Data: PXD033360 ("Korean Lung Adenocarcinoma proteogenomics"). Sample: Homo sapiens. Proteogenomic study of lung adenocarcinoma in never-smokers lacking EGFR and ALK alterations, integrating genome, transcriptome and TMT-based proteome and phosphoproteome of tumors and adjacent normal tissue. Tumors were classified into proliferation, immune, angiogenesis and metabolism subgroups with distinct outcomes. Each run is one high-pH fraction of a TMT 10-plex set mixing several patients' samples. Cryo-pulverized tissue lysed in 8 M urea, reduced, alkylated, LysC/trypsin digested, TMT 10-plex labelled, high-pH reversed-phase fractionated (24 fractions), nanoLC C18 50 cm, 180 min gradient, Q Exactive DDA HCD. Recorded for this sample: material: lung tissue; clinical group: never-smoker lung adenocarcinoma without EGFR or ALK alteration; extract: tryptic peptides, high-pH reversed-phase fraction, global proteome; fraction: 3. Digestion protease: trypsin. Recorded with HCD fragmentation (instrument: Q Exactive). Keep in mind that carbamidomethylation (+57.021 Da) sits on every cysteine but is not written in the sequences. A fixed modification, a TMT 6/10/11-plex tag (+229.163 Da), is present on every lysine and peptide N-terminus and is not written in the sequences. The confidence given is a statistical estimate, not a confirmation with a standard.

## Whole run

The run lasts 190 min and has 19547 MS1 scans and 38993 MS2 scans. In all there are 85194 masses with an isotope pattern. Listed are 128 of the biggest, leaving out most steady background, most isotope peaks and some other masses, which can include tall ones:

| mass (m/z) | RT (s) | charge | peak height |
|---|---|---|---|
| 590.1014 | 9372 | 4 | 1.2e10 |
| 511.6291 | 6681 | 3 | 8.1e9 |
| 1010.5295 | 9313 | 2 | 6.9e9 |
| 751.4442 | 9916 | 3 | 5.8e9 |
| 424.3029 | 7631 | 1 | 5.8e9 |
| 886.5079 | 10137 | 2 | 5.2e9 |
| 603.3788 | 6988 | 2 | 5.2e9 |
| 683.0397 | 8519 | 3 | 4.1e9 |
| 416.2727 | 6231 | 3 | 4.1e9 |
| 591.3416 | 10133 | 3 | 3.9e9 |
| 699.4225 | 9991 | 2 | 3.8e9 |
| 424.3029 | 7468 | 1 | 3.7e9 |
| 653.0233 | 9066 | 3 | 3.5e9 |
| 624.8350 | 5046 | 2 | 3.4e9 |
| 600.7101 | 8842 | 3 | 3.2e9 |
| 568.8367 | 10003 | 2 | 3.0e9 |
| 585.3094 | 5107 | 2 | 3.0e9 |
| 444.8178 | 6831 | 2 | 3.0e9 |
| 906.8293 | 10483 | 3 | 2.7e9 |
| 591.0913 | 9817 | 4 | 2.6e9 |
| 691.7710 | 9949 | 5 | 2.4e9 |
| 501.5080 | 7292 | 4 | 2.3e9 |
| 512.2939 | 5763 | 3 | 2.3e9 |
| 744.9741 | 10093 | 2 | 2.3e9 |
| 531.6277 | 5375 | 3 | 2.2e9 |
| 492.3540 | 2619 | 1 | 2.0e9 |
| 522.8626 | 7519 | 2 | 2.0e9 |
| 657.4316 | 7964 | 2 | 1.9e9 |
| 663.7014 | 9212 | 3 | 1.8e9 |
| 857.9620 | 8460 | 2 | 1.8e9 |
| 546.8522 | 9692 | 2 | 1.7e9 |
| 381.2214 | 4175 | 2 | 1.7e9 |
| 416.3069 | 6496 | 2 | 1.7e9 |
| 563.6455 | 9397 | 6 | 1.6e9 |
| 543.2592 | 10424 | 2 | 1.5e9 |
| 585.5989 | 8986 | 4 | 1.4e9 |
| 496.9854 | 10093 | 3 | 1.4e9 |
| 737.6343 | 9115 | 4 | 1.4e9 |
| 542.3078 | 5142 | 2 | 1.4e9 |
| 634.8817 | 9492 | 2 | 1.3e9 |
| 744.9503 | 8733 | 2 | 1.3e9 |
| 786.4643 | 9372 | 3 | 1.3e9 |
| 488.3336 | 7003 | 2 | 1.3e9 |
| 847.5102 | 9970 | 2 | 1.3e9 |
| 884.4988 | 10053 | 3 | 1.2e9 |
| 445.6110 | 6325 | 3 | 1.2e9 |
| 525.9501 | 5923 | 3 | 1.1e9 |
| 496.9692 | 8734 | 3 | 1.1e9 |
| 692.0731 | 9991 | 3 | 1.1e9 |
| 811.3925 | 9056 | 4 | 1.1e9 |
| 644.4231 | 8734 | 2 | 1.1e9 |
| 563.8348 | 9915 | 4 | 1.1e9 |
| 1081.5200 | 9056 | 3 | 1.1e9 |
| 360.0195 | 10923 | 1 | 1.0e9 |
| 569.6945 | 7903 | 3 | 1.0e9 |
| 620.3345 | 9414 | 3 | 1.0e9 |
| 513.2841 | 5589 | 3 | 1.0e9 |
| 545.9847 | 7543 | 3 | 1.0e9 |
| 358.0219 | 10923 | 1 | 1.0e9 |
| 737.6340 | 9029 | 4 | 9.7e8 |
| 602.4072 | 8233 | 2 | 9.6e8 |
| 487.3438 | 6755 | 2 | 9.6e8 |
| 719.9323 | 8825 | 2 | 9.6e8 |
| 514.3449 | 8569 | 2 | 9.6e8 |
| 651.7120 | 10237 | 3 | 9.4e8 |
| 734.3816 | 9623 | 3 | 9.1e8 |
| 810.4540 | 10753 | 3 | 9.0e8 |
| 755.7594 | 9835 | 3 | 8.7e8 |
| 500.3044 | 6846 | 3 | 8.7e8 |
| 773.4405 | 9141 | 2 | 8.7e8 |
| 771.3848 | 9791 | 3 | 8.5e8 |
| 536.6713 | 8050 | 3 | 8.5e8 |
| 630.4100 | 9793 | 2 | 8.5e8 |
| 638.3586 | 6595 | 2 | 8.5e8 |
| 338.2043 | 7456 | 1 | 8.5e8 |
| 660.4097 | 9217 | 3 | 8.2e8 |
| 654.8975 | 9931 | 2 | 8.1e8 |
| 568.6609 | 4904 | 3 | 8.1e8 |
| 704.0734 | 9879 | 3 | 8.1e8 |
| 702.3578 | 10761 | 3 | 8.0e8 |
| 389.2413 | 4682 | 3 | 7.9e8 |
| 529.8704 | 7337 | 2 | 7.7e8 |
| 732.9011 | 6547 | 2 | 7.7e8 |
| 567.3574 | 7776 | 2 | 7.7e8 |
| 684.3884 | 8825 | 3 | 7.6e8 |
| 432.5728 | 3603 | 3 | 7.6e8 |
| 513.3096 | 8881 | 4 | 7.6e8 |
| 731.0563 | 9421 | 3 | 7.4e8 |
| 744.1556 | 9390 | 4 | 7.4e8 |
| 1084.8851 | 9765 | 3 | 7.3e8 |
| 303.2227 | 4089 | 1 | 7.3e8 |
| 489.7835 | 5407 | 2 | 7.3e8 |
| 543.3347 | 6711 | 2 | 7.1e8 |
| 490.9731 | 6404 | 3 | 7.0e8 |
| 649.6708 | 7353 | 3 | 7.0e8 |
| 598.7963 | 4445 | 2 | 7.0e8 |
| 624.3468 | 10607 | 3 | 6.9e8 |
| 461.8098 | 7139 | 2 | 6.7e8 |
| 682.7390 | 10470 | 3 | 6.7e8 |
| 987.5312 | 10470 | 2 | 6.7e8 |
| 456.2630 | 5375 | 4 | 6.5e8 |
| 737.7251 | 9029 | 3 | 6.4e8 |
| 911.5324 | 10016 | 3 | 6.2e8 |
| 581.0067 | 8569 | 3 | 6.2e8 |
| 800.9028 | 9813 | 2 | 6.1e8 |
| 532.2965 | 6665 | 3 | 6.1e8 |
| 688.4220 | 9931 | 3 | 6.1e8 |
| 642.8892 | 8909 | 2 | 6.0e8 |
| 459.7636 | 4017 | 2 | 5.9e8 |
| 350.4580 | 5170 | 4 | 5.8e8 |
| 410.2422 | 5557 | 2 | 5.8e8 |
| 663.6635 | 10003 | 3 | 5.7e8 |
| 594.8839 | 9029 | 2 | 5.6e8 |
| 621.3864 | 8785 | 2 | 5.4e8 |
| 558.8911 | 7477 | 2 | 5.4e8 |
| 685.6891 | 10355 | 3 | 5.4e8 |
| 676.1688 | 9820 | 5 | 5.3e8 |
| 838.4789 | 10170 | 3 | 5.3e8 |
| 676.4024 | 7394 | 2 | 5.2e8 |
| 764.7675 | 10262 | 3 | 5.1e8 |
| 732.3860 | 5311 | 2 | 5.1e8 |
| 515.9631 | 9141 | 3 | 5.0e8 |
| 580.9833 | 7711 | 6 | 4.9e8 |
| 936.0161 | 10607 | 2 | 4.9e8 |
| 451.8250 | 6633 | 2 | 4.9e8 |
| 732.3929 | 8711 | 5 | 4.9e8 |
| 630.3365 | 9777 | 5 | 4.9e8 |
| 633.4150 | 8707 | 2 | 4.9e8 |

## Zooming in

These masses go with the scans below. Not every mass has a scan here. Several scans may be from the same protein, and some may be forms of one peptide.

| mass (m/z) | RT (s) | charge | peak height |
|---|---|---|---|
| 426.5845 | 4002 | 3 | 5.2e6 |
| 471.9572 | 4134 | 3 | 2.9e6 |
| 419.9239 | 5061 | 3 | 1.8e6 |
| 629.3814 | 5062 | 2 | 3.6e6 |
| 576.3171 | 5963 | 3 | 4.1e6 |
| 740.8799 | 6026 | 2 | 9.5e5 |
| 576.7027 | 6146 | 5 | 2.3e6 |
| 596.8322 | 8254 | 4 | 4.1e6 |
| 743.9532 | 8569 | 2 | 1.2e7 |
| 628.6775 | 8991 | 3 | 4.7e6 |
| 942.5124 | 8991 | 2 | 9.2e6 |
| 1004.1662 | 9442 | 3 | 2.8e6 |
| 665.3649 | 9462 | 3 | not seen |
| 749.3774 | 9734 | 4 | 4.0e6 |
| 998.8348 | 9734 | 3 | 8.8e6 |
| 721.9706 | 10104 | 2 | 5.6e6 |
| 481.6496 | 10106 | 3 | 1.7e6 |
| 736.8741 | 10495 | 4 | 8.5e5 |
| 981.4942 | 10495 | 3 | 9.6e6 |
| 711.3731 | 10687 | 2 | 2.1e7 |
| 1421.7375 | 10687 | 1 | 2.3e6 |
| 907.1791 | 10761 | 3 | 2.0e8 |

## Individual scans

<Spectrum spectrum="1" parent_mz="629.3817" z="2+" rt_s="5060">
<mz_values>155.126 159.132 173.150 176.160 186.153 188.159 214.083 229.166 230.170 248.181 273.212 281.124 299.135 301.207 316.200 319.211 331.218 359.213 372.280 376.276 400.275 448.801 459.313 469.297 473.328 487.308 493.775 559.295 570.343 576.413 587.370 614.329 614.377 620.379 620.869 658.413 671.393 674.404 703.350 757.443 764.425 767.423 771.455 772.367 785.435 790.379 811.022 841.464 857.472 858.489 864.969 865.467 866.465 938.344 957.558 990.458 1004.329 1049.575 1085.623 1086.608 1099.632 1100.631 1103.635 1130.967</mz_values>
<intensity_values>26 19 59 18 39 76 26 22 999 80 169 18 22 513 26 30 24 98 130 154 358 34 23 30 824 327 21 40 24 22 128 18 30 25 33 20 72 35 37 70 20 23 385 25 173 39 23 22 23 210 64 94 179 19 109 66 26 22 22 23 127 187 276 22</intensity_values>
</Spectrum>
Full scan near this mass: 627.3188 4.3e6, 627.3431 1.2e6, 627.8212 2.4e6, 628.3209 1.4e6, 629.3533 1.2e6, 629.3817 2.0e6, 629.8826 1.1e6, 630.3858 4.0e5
Suggested sequence: AVSPSNPK (0.99)
From: Ensconsin (MAP7, Q14244)
Ion assignments: cleaved tag 230.170 | y2+ 473.328 | b1+ 301.207 | y5+ 771.455 | b2+ 400.275 | b3+ 487.308 | y6+ 858.489 | b6+ 785.435 | a1+ 273.212 | y1+ 376.276 | a2+ 372.280 | y3+ 587.370 | y7+ 957.558 | b7-NH3+ 865.467 | b5+ 671.393 | a6+ 757.443 | y4+ 674.404 | prec-NH3++ 620.869 | b3-H2O+ 469.297 | prec-H2O++ 620.379 | y3-NH3+ 570.343 | a3+ 459.313 | b6-H2O+ 767.423 | y6-NH3+ 841.464 | int PSN 299.135 | int PSN-H2O 281.124
Probable second peptide in the scan: EAEGSSAEYKK (3+, m/z 629.35): b3+ 559.295 | b5+ 703.350 | b6+ 790.379 | b8+ 990.458

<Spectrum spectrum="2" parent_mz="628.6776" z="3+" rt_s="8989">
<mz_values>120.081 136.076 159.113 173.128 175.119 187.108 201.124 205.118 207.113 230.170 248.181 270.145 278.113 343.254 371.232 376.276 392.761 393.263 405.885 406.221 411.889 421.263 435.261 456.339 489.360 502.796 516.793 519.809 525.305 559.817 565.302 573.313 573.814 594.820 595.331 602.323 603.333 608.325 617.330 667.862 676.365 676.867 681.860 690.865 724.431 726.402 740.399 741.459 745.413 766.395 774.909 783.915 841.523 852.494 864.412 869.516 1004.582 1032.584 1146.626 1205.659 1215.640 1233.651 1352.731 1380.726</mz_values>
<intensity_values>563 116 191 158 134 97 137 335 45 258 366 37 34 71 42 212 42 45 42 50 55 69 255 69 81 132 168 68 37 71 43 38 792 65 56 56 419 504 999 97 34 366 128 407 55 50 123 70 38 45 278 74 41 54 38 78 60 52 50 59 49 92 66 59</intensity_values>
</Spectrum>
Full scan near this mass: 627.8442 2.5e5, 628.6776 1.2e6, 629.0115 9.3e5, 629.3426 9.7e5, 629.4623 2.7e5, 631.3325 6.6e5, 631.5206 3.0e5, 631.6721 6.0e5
Suggested sequence: RNIQQYNSFVSLSV (0.99)
From: cAMP-dependent protein kinase type I-alpha regulatory subunit (PRKAR1A, P10644)
Ion assignments: b8++ 617.330 | b7++ 573.814 | F immonium 120.081 | b8-H2O++ 608.325 | b9++ 690.865 | y2+ 205.118 | b11-H2O++ 774.909 | cleaved tag 230.170 | b5++ 435.261 | b6++ 516.793 | int SL-CO 173.128 | int SL 201.124 | b9-H2O++ 681.860 | b10++ 740.399 | Y immonium 136.076 | y2-H2O+ 187.108 | b8+ 1233.651 | b5+ 869.516 | b11++ 783.915 | b4+ 741.459 | a9+ 1352.731 | a6+ 1004.582 | b9+ 1380.726 | a8+ 1205.659 | b4-NH3+ 724.431 | b5-NH3+ 852.494 | b6+ 1032.584 | b7+ 1146.626 | b8-H2O+ 1215.640 | b7-NH3++ 565.302 | b4++ 371.232 | a5+ 841.523 | int YN 278.113

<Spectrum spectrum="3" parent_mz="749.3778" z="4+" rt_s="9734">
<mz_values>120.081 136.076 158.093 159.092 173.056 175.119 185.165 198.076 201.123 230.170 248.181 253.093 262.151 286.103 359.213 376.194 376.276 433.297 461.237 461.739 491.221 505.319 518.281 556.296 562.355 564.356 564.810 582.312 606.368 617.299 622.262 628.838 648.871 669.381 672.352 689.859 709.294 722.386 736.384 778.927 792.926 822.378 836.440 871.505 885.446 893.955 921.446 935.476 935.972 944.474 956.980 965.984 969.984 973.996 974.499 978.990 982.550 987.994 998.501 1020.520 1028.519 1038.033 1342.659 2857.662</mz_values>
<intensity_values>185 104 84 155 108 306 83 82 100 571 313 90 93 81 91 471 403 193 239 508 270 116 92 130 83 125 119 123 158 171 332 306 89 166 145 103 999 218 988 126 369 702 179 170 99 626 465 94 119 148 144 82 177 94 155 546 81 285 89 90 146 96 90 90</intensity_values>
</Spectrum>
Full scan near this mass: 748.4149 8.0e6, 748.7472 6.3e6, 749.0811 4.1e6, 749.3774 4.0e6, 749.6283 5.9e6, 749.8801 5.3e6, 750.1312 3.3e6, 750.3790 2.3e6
Suggested sequence: EEEIRELQSQISDTSVVLSMDNSR (0.99)
From: Keratin, type II cytoskeletal 8 (KRT8, P05787) (or a close relative)
Ion assignments: y6+ 709.294 | b10++ 736.384 | y7+ 822.378 | b13++ 893.955 | cleaved tag 230.170 | b15-H2O++ 978.990 | y3+ 376.194 | y8+ 921.446 | b11++ 792.926 | y5+ 622.262 | y1+ 175.119 | b8++ 628.838 | b15++ 987.994 | y4+ 491.221 | b12++ 836.440 | b3+ 617.299 | b14++ 944.474 | b16-H2O++ 1028.519 | b9++ 672.352 | b7-NH3++ 556.296 | b14-NH3++ 935.972 | b7++ 564.810 | int IS 201.123 | b13-NH3++ 885.446 | b14-H2O++ 935.476 | y2+ 262.151 | b1+ 359.213 | y9+ 1020.520 | b6-NH3+ 998.501 | y1-NH3+ 158.093

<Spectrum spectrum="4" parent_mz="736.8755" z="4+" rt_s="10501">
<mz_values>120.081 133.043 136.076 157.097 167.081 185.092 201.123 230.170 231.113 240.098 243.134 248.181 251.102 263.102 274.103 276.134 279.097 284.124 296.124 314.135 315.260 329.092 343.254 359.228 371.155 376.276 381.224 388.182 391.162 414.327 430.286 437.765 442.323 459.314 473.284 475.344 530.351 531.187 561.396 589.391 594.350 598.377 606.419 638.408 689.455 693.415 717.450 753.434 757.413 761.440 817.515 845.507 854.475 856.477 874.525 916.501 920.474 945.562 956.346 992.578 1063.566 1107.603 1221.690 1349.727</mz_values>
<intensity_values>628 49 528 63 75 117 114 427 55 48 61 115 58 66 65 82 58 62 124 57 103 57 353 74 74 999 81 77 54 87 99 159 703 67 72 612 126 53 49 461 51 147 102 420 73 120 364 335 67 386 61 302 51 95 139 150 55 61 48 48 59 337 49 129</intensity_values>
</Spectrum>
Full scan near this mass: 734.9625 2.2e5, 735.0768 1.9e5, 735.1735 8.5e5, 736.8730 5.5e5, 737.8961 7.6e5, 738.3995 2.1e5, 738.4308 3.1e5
Suggested sequence: LVFQQFDLEPSEGCFYDYVK as its M+2 isotope (0.99)
From: Complement C1r subcomponent (C1R, P00736)
Ion assignments: y1+ 376.276 | b2+ 442.323 | F immonium 120.081 | y2+ 475.344 | Y immonium 136.076 | b3+ 589.391 | cleaved tag 230.170 | y3+ 638.408 | b4+ 717.450 | b1+ 343.254 | b7+ 1107.603 | y4+ 753.434 | b5+ 845.507 | y5+ 916.501 | b9+ 1349.727 | int EPS-H2O 296.124 | int PS 185.092 | a1+ 315.260 | a2+ 414.327 | int FQ 276.134 | int PS-H2O 167.081 | int PSEG 371.155 | a4+ 689.455 | int FD 263.102 | int SEG 274.103 | int PS-CO 157.097 | a5+ 817.515 | int LE 243.134 | y6+ 1063.566 | int YD 279.097 | int YD-CO 251.102 | int EPS 314.135 | int QFD 391.162 | int PSEGC 531.187 | a3+ 561.396 | C(cam) immonium 133.043 | b6+ 992.578

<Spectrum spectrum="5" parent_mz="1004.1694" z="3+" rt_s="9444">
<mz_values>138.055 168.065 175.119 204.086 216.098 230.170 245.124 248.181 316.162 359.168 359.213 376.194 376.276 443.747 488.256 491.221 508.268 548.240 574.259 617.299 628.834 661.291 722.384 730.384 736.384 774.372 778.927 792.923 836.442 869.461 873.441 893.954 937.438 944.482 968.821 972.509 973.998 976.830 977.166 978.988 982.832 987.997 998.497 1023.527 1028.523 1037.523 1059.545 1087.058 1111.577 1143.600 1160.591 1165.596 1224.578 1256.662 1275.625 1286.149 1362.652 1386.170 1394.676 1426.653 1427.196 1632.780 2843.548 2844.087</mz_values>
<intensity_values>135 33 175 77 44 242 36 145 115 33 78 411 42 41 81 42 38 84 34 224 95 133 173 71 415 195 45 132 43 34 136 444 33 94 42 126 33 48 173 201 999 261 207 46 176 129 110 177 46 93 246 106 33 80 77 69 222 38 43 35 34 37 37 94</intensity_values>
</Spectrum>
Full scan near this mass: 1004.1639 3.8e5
Against scan 3, this peptide measures about 16.00 Da heavier. The peaks in common include that scan's b11++, b12++, b13++, b14++, b15++, y1+, y3+ and y4+. Shifted by that mass: that scan's y8+ to 937.438.
Suggested sequence: EEEIRELQSQISDTSVVLSM(ox)DNSR (0.99)
From: Keratin, type II cytoskeletal 8 (KRT8, P05787) (or a close relative)
Ion assignments: prec-CH4SO+++ 982.832 | b13++ 893.954 | b10++ 736.384 | y3+ 376.194 | b15++ 987.997 | y11-CH4SO+ 1160.591 | cleaved tag 230.170 | b3+ 617.299 | y13-CH4SO+ 1362.652 | y18++ 998.497 | b15-H2O++ 978.988 | y7-CH4SO+ 774.372 | b17++ 1087.058 | b16-H2O++ 1028.523 | y1+ 175.119 | y8-CH4SO+ 873.441 | y6-CH4SO+ 661.291 | b11++ 792.923 | b16++ 1037.523 | y9-CH4SO+ 972.509 | y10-CH4SO+ 1059.545 | b8++ 628.834 | b14++ 944.482 | b18++ 1143.600 | b2+ 488.256 | b8+ 1256.662 | b1+ 359.213 | y12-CH4SO+ 1275.625 | b4+ 730.384 | b7-NH3+ 1111.577 | int QS 216.098 | b12++ 836.442 | y4+ 491.221 | b5++ 443.747 | b6++ 508.268 | y2-NH3+ 245.124 | y13+ 1426.653 | y5-CH4SO+ 574.259 | b5-NH3+ 869.461 | y11+ 1224.578 | y3-NH3+ 359.168 | y8+ 937.438

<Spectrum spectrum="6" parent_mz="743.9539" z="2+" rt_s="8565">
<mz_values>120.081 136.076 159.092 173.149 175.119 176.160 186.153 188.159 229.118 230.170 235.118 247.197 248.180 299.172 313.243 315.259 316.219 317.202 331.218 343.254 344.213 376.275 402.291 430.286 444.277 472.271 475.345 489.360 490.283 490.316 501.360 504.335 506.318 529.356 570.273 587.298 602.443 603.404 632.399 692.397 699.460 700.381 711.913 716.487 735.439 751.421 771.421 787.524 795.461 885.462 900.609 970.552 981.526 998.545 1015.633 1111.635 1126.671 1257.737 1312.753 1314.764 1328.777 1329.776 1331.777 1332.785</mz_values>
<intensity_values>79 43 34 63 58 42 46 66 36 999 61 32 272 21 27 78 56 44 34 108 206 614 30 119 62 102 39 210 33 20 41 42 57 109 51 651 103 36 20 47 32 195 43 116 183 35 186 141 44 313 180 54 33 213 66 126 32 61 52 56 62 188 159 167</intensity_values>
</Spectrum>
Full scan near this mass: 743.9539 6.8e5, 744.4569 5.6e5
Suggested sequence: NQDLANLIK (0.99)
From: Sciellin (SCEL, O95171)
Ion assignments: cleaved tag 230.170 | b3+ 587.298 | y1+ 376.275 | b6+ 885.462 | b7+ 998.545 | y2+ 489.360 | b1+ 344.213 | b4+ 700.381 | b5+ 771.421 | prec-NH3++ 735.439 | y6+ 900.609 | y5+ 787.524 | b8+ 1111.635 | y4+ 716.487 | y3+ 602.443 | b2+ 472.271 | y7+ 1015.633 | a2+ 444.277 | a1+ 316.219 | a7+ 970.552 | b3-NH3+ 570.273 | int DL 229.118 | b7-NH3+ 981.526 | y8-NH3+ 1126.671 | y4-NH3+ 699.460 | int LAN 299.172

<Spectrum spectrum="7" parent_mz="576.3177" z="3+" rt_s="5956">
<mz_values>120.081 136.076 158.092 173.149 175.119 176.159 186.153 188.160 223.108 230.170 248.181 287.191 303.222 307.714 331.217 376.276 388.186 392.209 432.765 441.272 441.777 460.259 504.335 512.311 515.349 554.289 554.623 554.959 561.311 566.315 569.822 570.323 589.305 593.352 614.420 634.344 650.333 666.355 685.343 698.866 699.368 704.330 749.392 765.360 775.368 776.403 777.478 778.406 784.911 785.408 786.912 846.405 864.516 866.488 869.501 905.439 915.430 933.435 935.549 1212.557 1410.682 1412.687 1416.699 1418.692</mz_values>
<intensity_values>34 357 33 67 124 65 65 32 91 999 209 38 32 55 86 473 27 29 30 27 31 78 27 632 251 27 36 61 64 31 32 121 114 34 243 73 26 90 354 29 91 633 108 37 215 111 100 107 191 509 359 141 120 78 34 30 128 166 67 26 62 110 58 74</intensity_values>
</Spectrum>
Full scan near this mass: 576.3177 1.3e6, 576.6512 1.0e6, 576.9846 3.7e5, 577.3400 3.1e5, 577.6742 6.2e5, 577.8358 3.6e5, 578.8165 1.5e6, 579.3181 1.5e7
Suggested sequence: TEEDAASYVRK (0.99)
From: cAMP-dependent protein kinase type I-alpha regulatory subunit (PRKAR1A, P10644)
Ion assignments: cleaved tag 230.170 | b4+ 704.330 | y7++ 512.311 | y1+ 376.276 | Y immonium 136.076 | y2-NH3+ 515.349 | y3-NH3+ 614.420 | b5+ 775.368 | b7+ 933.435 | b6+ 846.405 | b7-H2O+ 915.430 | y5-NH3+ 864.516 | b3+ 589.305 | y4-NH3+ 777.478 | b1+ 331.217 | b2+ 460.259 | y9++ 634.344 | y6-NH3+ 935.549 | a3+ 561.311 | y3-NH3++ 307.714 | a1+ 303.222 | y8++ 569.822 | a7+ 905.439 | y5-NH3++ 432.765 | y10++ 698.866 | y5++ 441.272

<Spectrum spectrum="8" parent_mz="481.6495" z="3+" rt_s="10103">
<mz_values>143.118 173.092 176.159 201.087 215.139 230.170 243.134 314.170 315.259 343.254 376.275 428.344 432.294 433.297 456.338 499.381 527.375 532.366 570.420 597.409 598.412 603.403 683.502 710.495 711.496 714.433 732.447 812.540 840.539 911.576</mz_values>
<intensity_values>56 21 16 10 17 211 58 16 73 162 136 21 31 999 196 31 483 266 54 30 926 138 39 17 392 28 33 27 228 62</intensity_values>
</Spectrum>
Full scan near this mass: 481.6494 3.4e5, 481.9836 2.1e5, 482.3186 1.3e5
Suggested sequence: ILAALEAVGK (0.99)
From: 1-phosphatidylinositol 4,5-bisphosphate phosphodiesterase beta-4 (PLCB4, Q15147)
Ion assignments: y2+ 433.297 | b4+ 598.412 | b3+ 527.375 | b5+ 711.496 | y3+ 532.366 | b6+ 840.539 | cleaved tag 230.170 | b2+ 456.338 | b1+ 343.254 | y4+ 603.403 | y1+ 376.275 | a1+ 315.259 | b7+ 911.576 | int LE 243.134 | a4+ 570.420 | a5+ 683.502 | y5+ 732.447 | a3+ 499.381 | y5-H2O+ 714.433 | a6+ 812.540 | a2+ 428.344 | int EA-CO 173.092 | int LE-CO 215.139 | int ALE 314.170 | int EA 201.087

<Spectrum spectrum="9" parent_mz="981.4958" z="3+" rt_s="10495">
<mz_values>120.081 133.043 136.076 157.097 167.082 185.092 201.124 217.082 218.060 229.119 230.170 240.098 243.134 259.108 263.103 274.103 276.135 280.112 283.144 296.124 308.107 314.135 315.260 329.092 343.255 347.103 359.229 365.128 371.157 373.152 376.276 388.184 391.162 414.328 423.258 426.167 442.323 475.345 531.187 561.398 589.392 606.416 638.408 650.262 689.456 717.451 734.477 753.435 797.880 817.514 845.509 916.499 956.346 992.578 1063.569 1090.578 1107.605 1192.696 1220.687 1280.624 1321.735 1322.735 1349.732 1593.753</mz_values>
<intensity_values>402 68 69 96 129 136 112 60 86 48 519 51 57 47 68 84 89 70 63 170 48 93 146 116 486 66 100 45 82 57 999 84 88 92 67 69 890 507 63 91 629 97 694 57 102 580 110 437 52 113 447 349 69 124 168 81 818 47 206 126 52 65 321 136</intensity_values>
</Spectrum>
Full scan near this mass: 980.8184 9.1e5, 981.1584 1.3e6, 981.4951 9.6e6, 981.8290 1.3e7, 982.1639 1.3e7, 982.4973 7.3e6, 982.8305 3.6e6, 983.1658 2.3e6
Suggested sequence: LVFQQFDLEPSEGCFYDYVK (0.99)
From: Complement C1r subcomponent (C1R, P00736)
Ion assignments: y1+ 376.276 | b2+ 442.323 | b7+ 1107.605 | y3+ 638.408 | b3+ 589.392 | b4+ 717.451 | cleaved tag 230.170 | y2+ 475.345 | b1+ 343.255 | b5+ 845.509 | y4+ 753.435 | F immonium 120.081 | y5+ 916.499 | b9+ 1349.732 | b8+ 1220.687 | int EPS-H2O 296.124 | y6+ 1063.569 | a1+ 315.260 | int PS 185.092 | y11+ 1593.753 | int PS-H2O 167.082 | y8+ 1280.624 | b6+ 992.578 | int EGC-H2O 329.092 | a5+ 817.514 | int DL-CO 201.124 | a4+ 689.456 | int PS-CO 157.097 | int EPS 314.135 | a2+ 414.328 | a3+ 561.398 | int FQ 276.135 | int QFD 391.162 | int GC 218.060 | int SEG 274.103 | int PSEG 371.157 | b7-NH3+ 1090.578 | int CF-CO 280.112 | Y immonium 136.076 | int FYD 426.167 | int FD 263.103 | C(cam) immonium 133.043 | int EGC 347.103 | a9+ M+1 1322.735 | int PSEGC 531.187 | int SE 217.082 | int LE 243.134 | a9+ 1321.735 | int CF 308.107 | int DL 229.119 | a8+ 1192.696 | int GCF 365.128

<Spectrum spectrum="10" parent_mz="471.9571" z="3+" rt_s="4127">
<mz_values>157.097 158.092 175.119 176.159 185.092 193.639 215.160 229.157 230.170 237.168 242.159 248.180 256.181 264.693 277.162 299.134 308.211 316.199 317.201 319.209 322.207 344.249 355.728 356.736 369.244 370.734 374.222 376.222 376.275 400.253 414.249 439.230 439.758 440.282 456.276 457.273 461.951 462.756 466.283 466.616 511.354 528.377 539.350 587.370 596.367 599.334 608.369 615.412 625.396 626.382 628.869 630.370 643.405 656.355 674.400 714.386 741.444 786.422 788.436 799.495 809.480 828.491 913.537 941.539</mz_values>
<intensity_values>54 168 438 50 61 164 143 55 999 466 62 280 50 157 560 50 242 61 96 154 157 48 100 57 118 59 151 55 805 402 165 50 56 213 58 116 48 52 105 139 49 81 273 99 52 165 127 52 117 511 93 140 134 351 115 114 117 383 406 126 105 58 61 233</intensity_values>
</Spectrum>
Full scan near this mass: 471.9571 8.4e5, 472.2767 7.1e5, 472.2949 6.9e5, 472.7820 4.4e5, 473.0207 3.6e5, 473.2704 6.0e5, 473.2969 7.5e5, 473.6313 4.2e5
Relative to scan 1, this peptide measures about 156.10 Da heavier. Shared peaks include scan 1's y1+, y3+ and y4+. Shifted by that mass: scan 1's b3+ to 643.405 (b4+ here), b6+ to 941.539 (b7+ here).
Suggested sequence: RAVSPSNPK (0.99)
From: Ensconsin (MAP7, Q14244)
Ion assignments: cleaved tag 230.170 | y1+ 376.275 | b4-NH3+ 626.382 | y2++ 237.168 | b3-NH3+ 539.350 | b7+ 941.539 | b2-NH3+ 440.282 | b6++ 414.249 | b1++ 193.639 | b4++ 322.207 | prec-NH3+++ M+1 466.616 | b4+ 643.405 | b4-H2O+ 625.396 | y4+ 674.400 | prec-NH3+++ 466.283 | b6-H2O+ 809.480 | y3+ 587.370 | a3+ 528.377 | a7+ 913.537 | b5++ 370.734 | b2++ 229.157 | a4+ 615.412 | b7-NH3++ 462.756 | int PSN 299.134

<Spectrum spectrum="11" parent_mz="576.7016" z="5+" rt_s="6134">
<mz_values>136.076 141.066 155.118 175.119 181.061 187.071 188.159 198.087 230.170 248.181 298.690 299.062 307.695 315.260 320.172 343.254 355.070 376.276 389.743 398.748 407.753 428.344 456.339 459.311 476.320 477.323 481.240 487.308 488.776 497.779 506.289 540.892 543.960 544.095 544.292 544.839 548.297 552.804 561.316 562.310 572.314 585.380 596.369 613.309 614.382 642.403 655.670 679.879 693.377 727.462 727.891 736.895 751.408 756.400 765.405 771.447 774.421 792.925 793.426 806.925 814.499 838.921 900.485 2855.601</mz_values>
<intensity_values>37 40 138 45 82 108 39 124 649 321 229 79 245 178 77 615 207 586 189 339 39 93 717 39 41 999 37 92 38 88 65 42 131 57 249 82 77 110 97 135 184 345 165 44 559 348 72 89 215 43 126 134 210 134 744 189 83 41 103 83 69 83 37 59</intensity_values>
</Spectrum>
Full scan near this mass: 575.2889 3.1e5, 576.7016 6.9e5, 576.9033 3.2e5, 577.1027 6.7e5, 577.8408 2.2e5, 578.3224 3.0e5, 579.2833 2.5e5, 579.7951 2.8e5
Suggested sequence: LLEGEESRLESGM(ox)QNM(ox)SIHTK (0.90)
From: Keratin, type II cytoskeletal 8 (KRT8, P05787) (or a close relative)
Ion assignments: y2+ 477.323 | b12++ 765.405 | b2+ 456.339 | cleaved tag 230.170 | b1+ 343.254 | y1+ 376.276 | y3+ 614.382 | b4+ 642.403 | b3+ 585.380 | y5-H2O++ 398.748 | y3++ 307.695 | y3-H2O++ 298.690 | b10++ 693.377 | b5+ 771.447 | b8++ 572.314 | a1+ 315.260 | y3-H2O+ 596.369 | b11++ 736.895 | b12-H2O++ 756.400 | b11-H2O++ 727.891 | int EG 187.071 | a2+ 428.344 | b13++ 838.921 | y5+ 814.499 | y4+ 727.462 | y5++ 407.753 | y2-H2O+ 459.311 | b6+ 900.485

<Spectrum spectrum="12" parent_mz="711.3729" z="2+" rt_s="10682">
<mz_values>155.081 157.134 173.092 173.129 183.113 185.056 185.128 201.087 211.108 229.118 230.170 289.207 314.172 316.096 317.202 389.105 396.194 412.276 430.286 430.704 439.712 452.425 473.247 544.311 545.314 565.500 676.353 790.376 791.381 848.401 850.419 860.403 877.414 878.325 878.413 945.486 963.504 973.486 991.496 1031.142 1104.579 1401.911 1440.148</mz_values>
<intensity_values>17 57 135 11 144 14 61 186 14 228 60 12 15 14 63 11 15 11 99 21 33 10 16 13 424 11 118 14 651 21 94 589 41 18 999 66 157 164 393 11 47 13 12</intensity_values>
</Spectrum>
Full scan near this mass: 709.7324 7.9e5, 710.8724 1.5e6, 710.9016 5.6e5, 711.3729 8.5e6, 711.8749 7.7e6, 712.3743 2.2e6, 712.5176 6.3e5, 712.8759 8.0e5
Suggested sequence: SLDMDSIIAEV (0.99)
From: Keratin, type II cytoskeletal 8 (KRT8, P05787) (or a close relative)
Ion assignments: b6+ 878.413 | b5+ 791.381 | b6-H2O+ 860.403 | b3+ 545.314 | b7+ 991.496 | y2-H2O+ 229.118 | int AE 201.087 | b7-H2O+ 973.486 | a7+ 963.504 | int AE-CO 173.092 | b4+ 676.353 | b2+ 430.286 | a6+ 850.419 | b1+ 317.202 | int IA 185.128 | cleaved tag 230.170 | int IA-CO 157.134 | b8+ 1104.579 | int IAE 314.172 | a1+ 289.207 | b2-H2O+ 412.276

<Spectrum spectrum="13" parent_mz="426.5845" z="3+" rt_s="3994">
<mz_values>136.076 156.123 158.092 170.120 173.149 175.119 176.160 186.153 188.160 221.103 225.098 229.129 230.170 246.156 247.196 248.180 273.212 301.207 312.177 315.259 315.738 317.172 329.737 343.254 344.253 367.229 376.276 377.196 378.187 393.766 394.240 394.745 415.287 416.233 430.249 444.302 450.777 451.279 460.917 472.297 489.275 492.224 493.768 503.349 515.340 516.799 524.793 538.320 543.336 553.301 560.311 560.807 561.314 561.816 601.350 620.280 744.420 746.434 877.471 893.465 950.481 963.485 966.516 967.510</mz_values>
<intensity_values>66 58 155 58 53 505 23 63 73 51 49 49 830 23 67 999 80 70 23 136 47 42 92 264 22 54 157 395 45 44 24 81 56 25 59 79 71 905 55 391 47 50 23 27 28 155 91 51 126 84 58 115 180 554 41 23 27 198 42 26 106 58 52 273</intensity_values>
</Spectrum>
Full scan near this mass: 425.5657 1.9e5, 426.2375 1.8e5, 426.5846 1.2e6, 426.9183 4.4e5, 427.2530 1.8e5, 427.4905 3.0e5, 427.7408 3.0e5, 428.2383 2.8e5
Suggested sequence: AKQDMAR (0.99)
From: Keratin, type II cytoskeletal 8 (KRT8, P05787) (or a close relative)
Ion assignments: b4++ 451.279 | cleaved tag 230.170 | y1+ 175.119 | y3+ 377.196 | y1-NH3+ 158.092 | b5++ 516.799 | b2++ 329.737 | a1+ 273.212 | b1+ 301.207 | y4+ 492.224 | y2-NH3+ 229.129 | y6++ 489.275 | b3++ 393.766 | int KQD 601.350 | y5+ 620.280 | y2+ 246.156

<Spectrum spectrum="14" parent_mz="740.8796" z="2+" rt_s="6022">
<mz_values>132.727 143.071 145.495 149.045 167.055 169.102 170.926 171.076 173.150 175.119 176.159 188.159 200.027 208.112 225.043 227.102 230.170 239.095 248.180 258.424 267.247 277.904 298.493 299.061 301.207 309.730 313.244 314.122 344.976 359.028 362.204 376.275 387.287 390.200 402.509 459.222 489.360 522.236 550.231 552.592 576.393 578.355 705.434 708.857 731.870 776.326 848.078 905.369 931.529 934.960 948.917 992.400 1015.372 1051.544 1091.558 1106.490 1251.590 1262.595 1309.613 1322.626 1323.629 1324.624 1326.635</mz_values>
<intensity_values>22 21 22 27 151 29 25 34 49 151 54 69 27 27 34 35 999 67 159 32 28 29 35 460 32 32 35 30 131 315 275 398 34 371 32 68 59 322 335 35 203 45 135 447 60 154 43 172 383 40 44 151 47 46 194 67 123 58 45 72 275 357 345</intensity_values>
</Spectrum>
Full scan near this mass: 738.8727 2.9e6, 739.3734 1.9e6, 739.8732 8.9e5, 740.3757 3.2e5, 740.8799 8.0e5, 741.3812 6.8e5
Suggested sequence: CCPEESLK (0.99)
From: Proteasome activator complex subunit 4 (PSME4, Q14997)
Ion assignments: cleaved tag 230.170 | y1+ 376.275 | y6+ 931.529 | b1+ 390.200 | b2+ 550.231 | a2+ 522.236 | a1+ 362.204 | y3+ 576.393 | y7+ 1091.558 | b5+ 905.369 | b4+ 776.326 | b6+ 992.400 | y4+ 705.434 | prec-H2O++ 731.870 | y2+ 489.360

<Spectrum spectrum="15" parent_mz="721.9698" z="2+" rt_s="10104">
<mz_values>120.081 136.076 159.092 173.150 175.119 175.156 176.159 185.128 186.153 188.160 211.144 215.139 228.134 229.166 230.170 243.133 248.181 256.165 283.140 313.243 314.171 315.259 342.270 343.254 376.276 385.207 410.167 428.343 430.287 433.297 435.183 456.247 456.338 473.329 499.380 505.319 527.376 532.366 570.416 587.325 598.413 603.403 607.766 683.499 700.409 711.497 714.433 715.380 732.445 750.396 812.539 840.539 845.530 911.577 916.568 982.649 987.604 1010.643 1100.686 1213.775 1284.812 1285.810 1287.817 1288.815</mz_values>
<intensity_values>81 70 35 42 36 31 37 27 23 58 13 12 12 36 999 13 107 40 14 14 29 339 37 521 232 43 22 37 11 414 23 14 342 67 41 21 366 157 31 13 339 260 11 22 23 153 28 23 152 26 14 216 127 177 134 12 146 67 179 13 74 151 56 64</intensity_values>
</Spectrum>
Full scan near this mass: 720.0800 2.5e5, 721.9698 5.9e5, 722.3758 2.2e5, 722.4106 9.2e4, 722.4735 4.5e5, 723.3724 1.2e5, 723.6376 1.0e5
Same neutral mass as scan 8, in a different charge state and at about the same time. The peaks in common include that scan's b5+, b6+, b7+, y1+, y2+, y3+, y4+ and y5+.
Suggested sequence: ILAALEAVGK (0.99)
From: 1-phosphatidylinositol 4,5-bisphosphate phosphodiesterase beta-4 (PLCB4, Q15147)
Ion assignments: cleaved tag 230.170 | b1+ 343.254 | y2+ 433.297 | b3+ 527.376 | b2+ 456.338 | a1+ 315.259 | b4+ 598.413 | y4+ 603.403 | y1+ 376.276 | b6+ 840.539 | y9+ 1100.686 | b7+ 911.577 | y3+ 532.366 | b5+ 711.497 | y5+ 732.445 | y8+ 987.604 | y7+ 916.568 | y6+ 845.530 | b8+ 1010.643 | int AALE 385.207 | a3+ 499.380 | int LAA 256.165 | a2+ 428.343 | a4+ 570.416 | int ALE 314.171 | y5-H2O+ 714.433 | int LA 185.128 | a5+ 683.499 | a6+ 812.539 | int LE 243.133 | int AVG 228.134 | a8+ 982.649 | int LE-CO 215.139

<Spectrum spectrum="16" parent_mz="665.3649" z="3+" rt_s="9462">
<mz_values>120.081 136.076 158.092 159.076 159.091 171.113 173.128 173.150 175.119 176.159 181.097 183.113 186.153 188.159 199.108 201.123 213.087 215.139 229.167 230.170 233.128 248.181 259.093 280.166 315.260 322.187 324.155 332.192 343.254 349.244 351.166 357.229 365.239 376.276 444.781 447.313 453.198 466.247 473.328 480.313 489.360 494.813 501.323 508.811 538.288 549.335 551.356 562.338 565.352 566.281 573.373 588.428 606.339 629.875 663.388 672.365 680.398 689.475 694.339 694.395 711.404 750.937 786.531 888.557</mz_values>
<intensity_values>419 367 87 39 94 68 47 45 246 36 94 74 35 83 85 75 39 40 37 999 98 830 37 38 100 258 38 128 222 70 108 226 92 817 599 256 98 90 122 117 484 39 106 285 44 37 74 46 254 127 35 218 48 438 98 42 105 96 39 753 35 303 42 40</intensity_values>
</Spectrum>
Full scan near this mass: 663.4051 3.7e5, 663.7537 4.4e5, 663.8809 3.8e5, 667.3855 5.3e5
Suggested sequence: no confident match

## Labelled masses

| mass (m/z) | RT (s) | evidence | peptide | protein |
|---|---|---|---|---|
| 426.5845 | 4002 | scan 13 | AKQDMAR | KRT8 (or a close relative) |
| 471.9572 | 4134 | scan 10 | RAVSPSNPK | MAP7 |
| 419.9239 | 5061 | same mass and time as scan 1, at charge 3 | AVSPSNPK | MAP7 |
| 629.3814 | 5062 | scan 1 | AVSPSNPK | MAP7 |
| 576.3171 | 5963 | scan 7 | TEEDAASYVRK | PRKAR1A |
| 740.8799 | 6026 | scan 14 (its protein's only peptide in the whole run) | CCPEESLK | PSME4 (rests on one peptide) |
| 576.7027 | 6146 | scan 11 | LLEGEESRLESGM(ox)QNM(ox)SIHTK | KRT8 (or a close relative) |
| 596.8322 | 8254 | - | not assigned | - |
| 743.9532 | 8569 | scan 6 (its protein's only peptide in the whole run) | NQDLANLIK | SCEL (rests on one peptide) |
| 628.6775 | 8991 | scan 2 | RNIQQYNSFVSLSV | PRKAR1A |
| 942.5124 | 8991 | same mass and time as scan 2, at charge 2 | RNIQQYNSFVSLSV | PRKAR1A |
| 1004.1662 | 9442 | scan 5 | EEEIRELQSQISDTSVVLSM(ox)DNSR | KRT8 (or a close relative) |
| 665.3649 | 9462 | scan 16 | not assigned | - |
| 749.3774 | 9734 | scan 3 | EEEIRELQSQISDTSVVLSMDNSR | KRT8 (or a close relative) |
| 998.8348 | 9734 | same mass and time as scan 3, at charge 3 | EEEIRELQSQISDTSVVLSMDNSR | KRT8 (or a close relative) |
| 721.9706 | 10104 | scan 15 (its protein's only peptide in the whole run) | ILAALEAVGK | PLCB4 (rests on one peptide) |
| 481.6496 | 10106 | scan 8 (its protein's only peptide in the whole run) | ILAALEAVGK | PLCB4 (rests on one peptide) |
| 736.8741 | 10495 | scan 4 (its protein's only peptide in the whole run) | LVFQQFDLEPSEGCFYDYVK as its M+2 isotope | C1R (rests on one peptide) |
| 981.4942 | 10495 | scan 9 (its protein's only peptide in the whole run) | LVFQQFDLEPSEGCFYDYVK | C1R (rests on one peptide) |
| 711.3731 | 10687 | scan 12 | SLDMDSIIAEV | KRT8 (or a close relative) |
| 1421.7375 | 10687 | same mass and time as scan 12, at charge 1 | SLDMDSIIAEV | KRT8 (or a close relative) |
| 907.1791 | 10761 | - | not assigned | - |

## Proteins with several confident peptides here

- Scans 1 and 10: 2 peptides of Ensconsin (MAP7, Q14244). These scans cover residues 312-320 of its 749 residues.
- Scans 2 and 7: 2 peptides of cAMP-dependent protein kinase type I-alpha regulatory subunit (PRKAR1A, P10644). These scans cover residues 106-116 and 368-381 of its 381 residues.
- Scans 3, 5, 11, 12 and 13: 4 peptides of Keratin, type II cytoskeletal 8 (KRT8, P05787). These scans cover residues 229-263, 363-369 and 394-414 of its 483 residues. 1 of the peptides could also come from a close relative.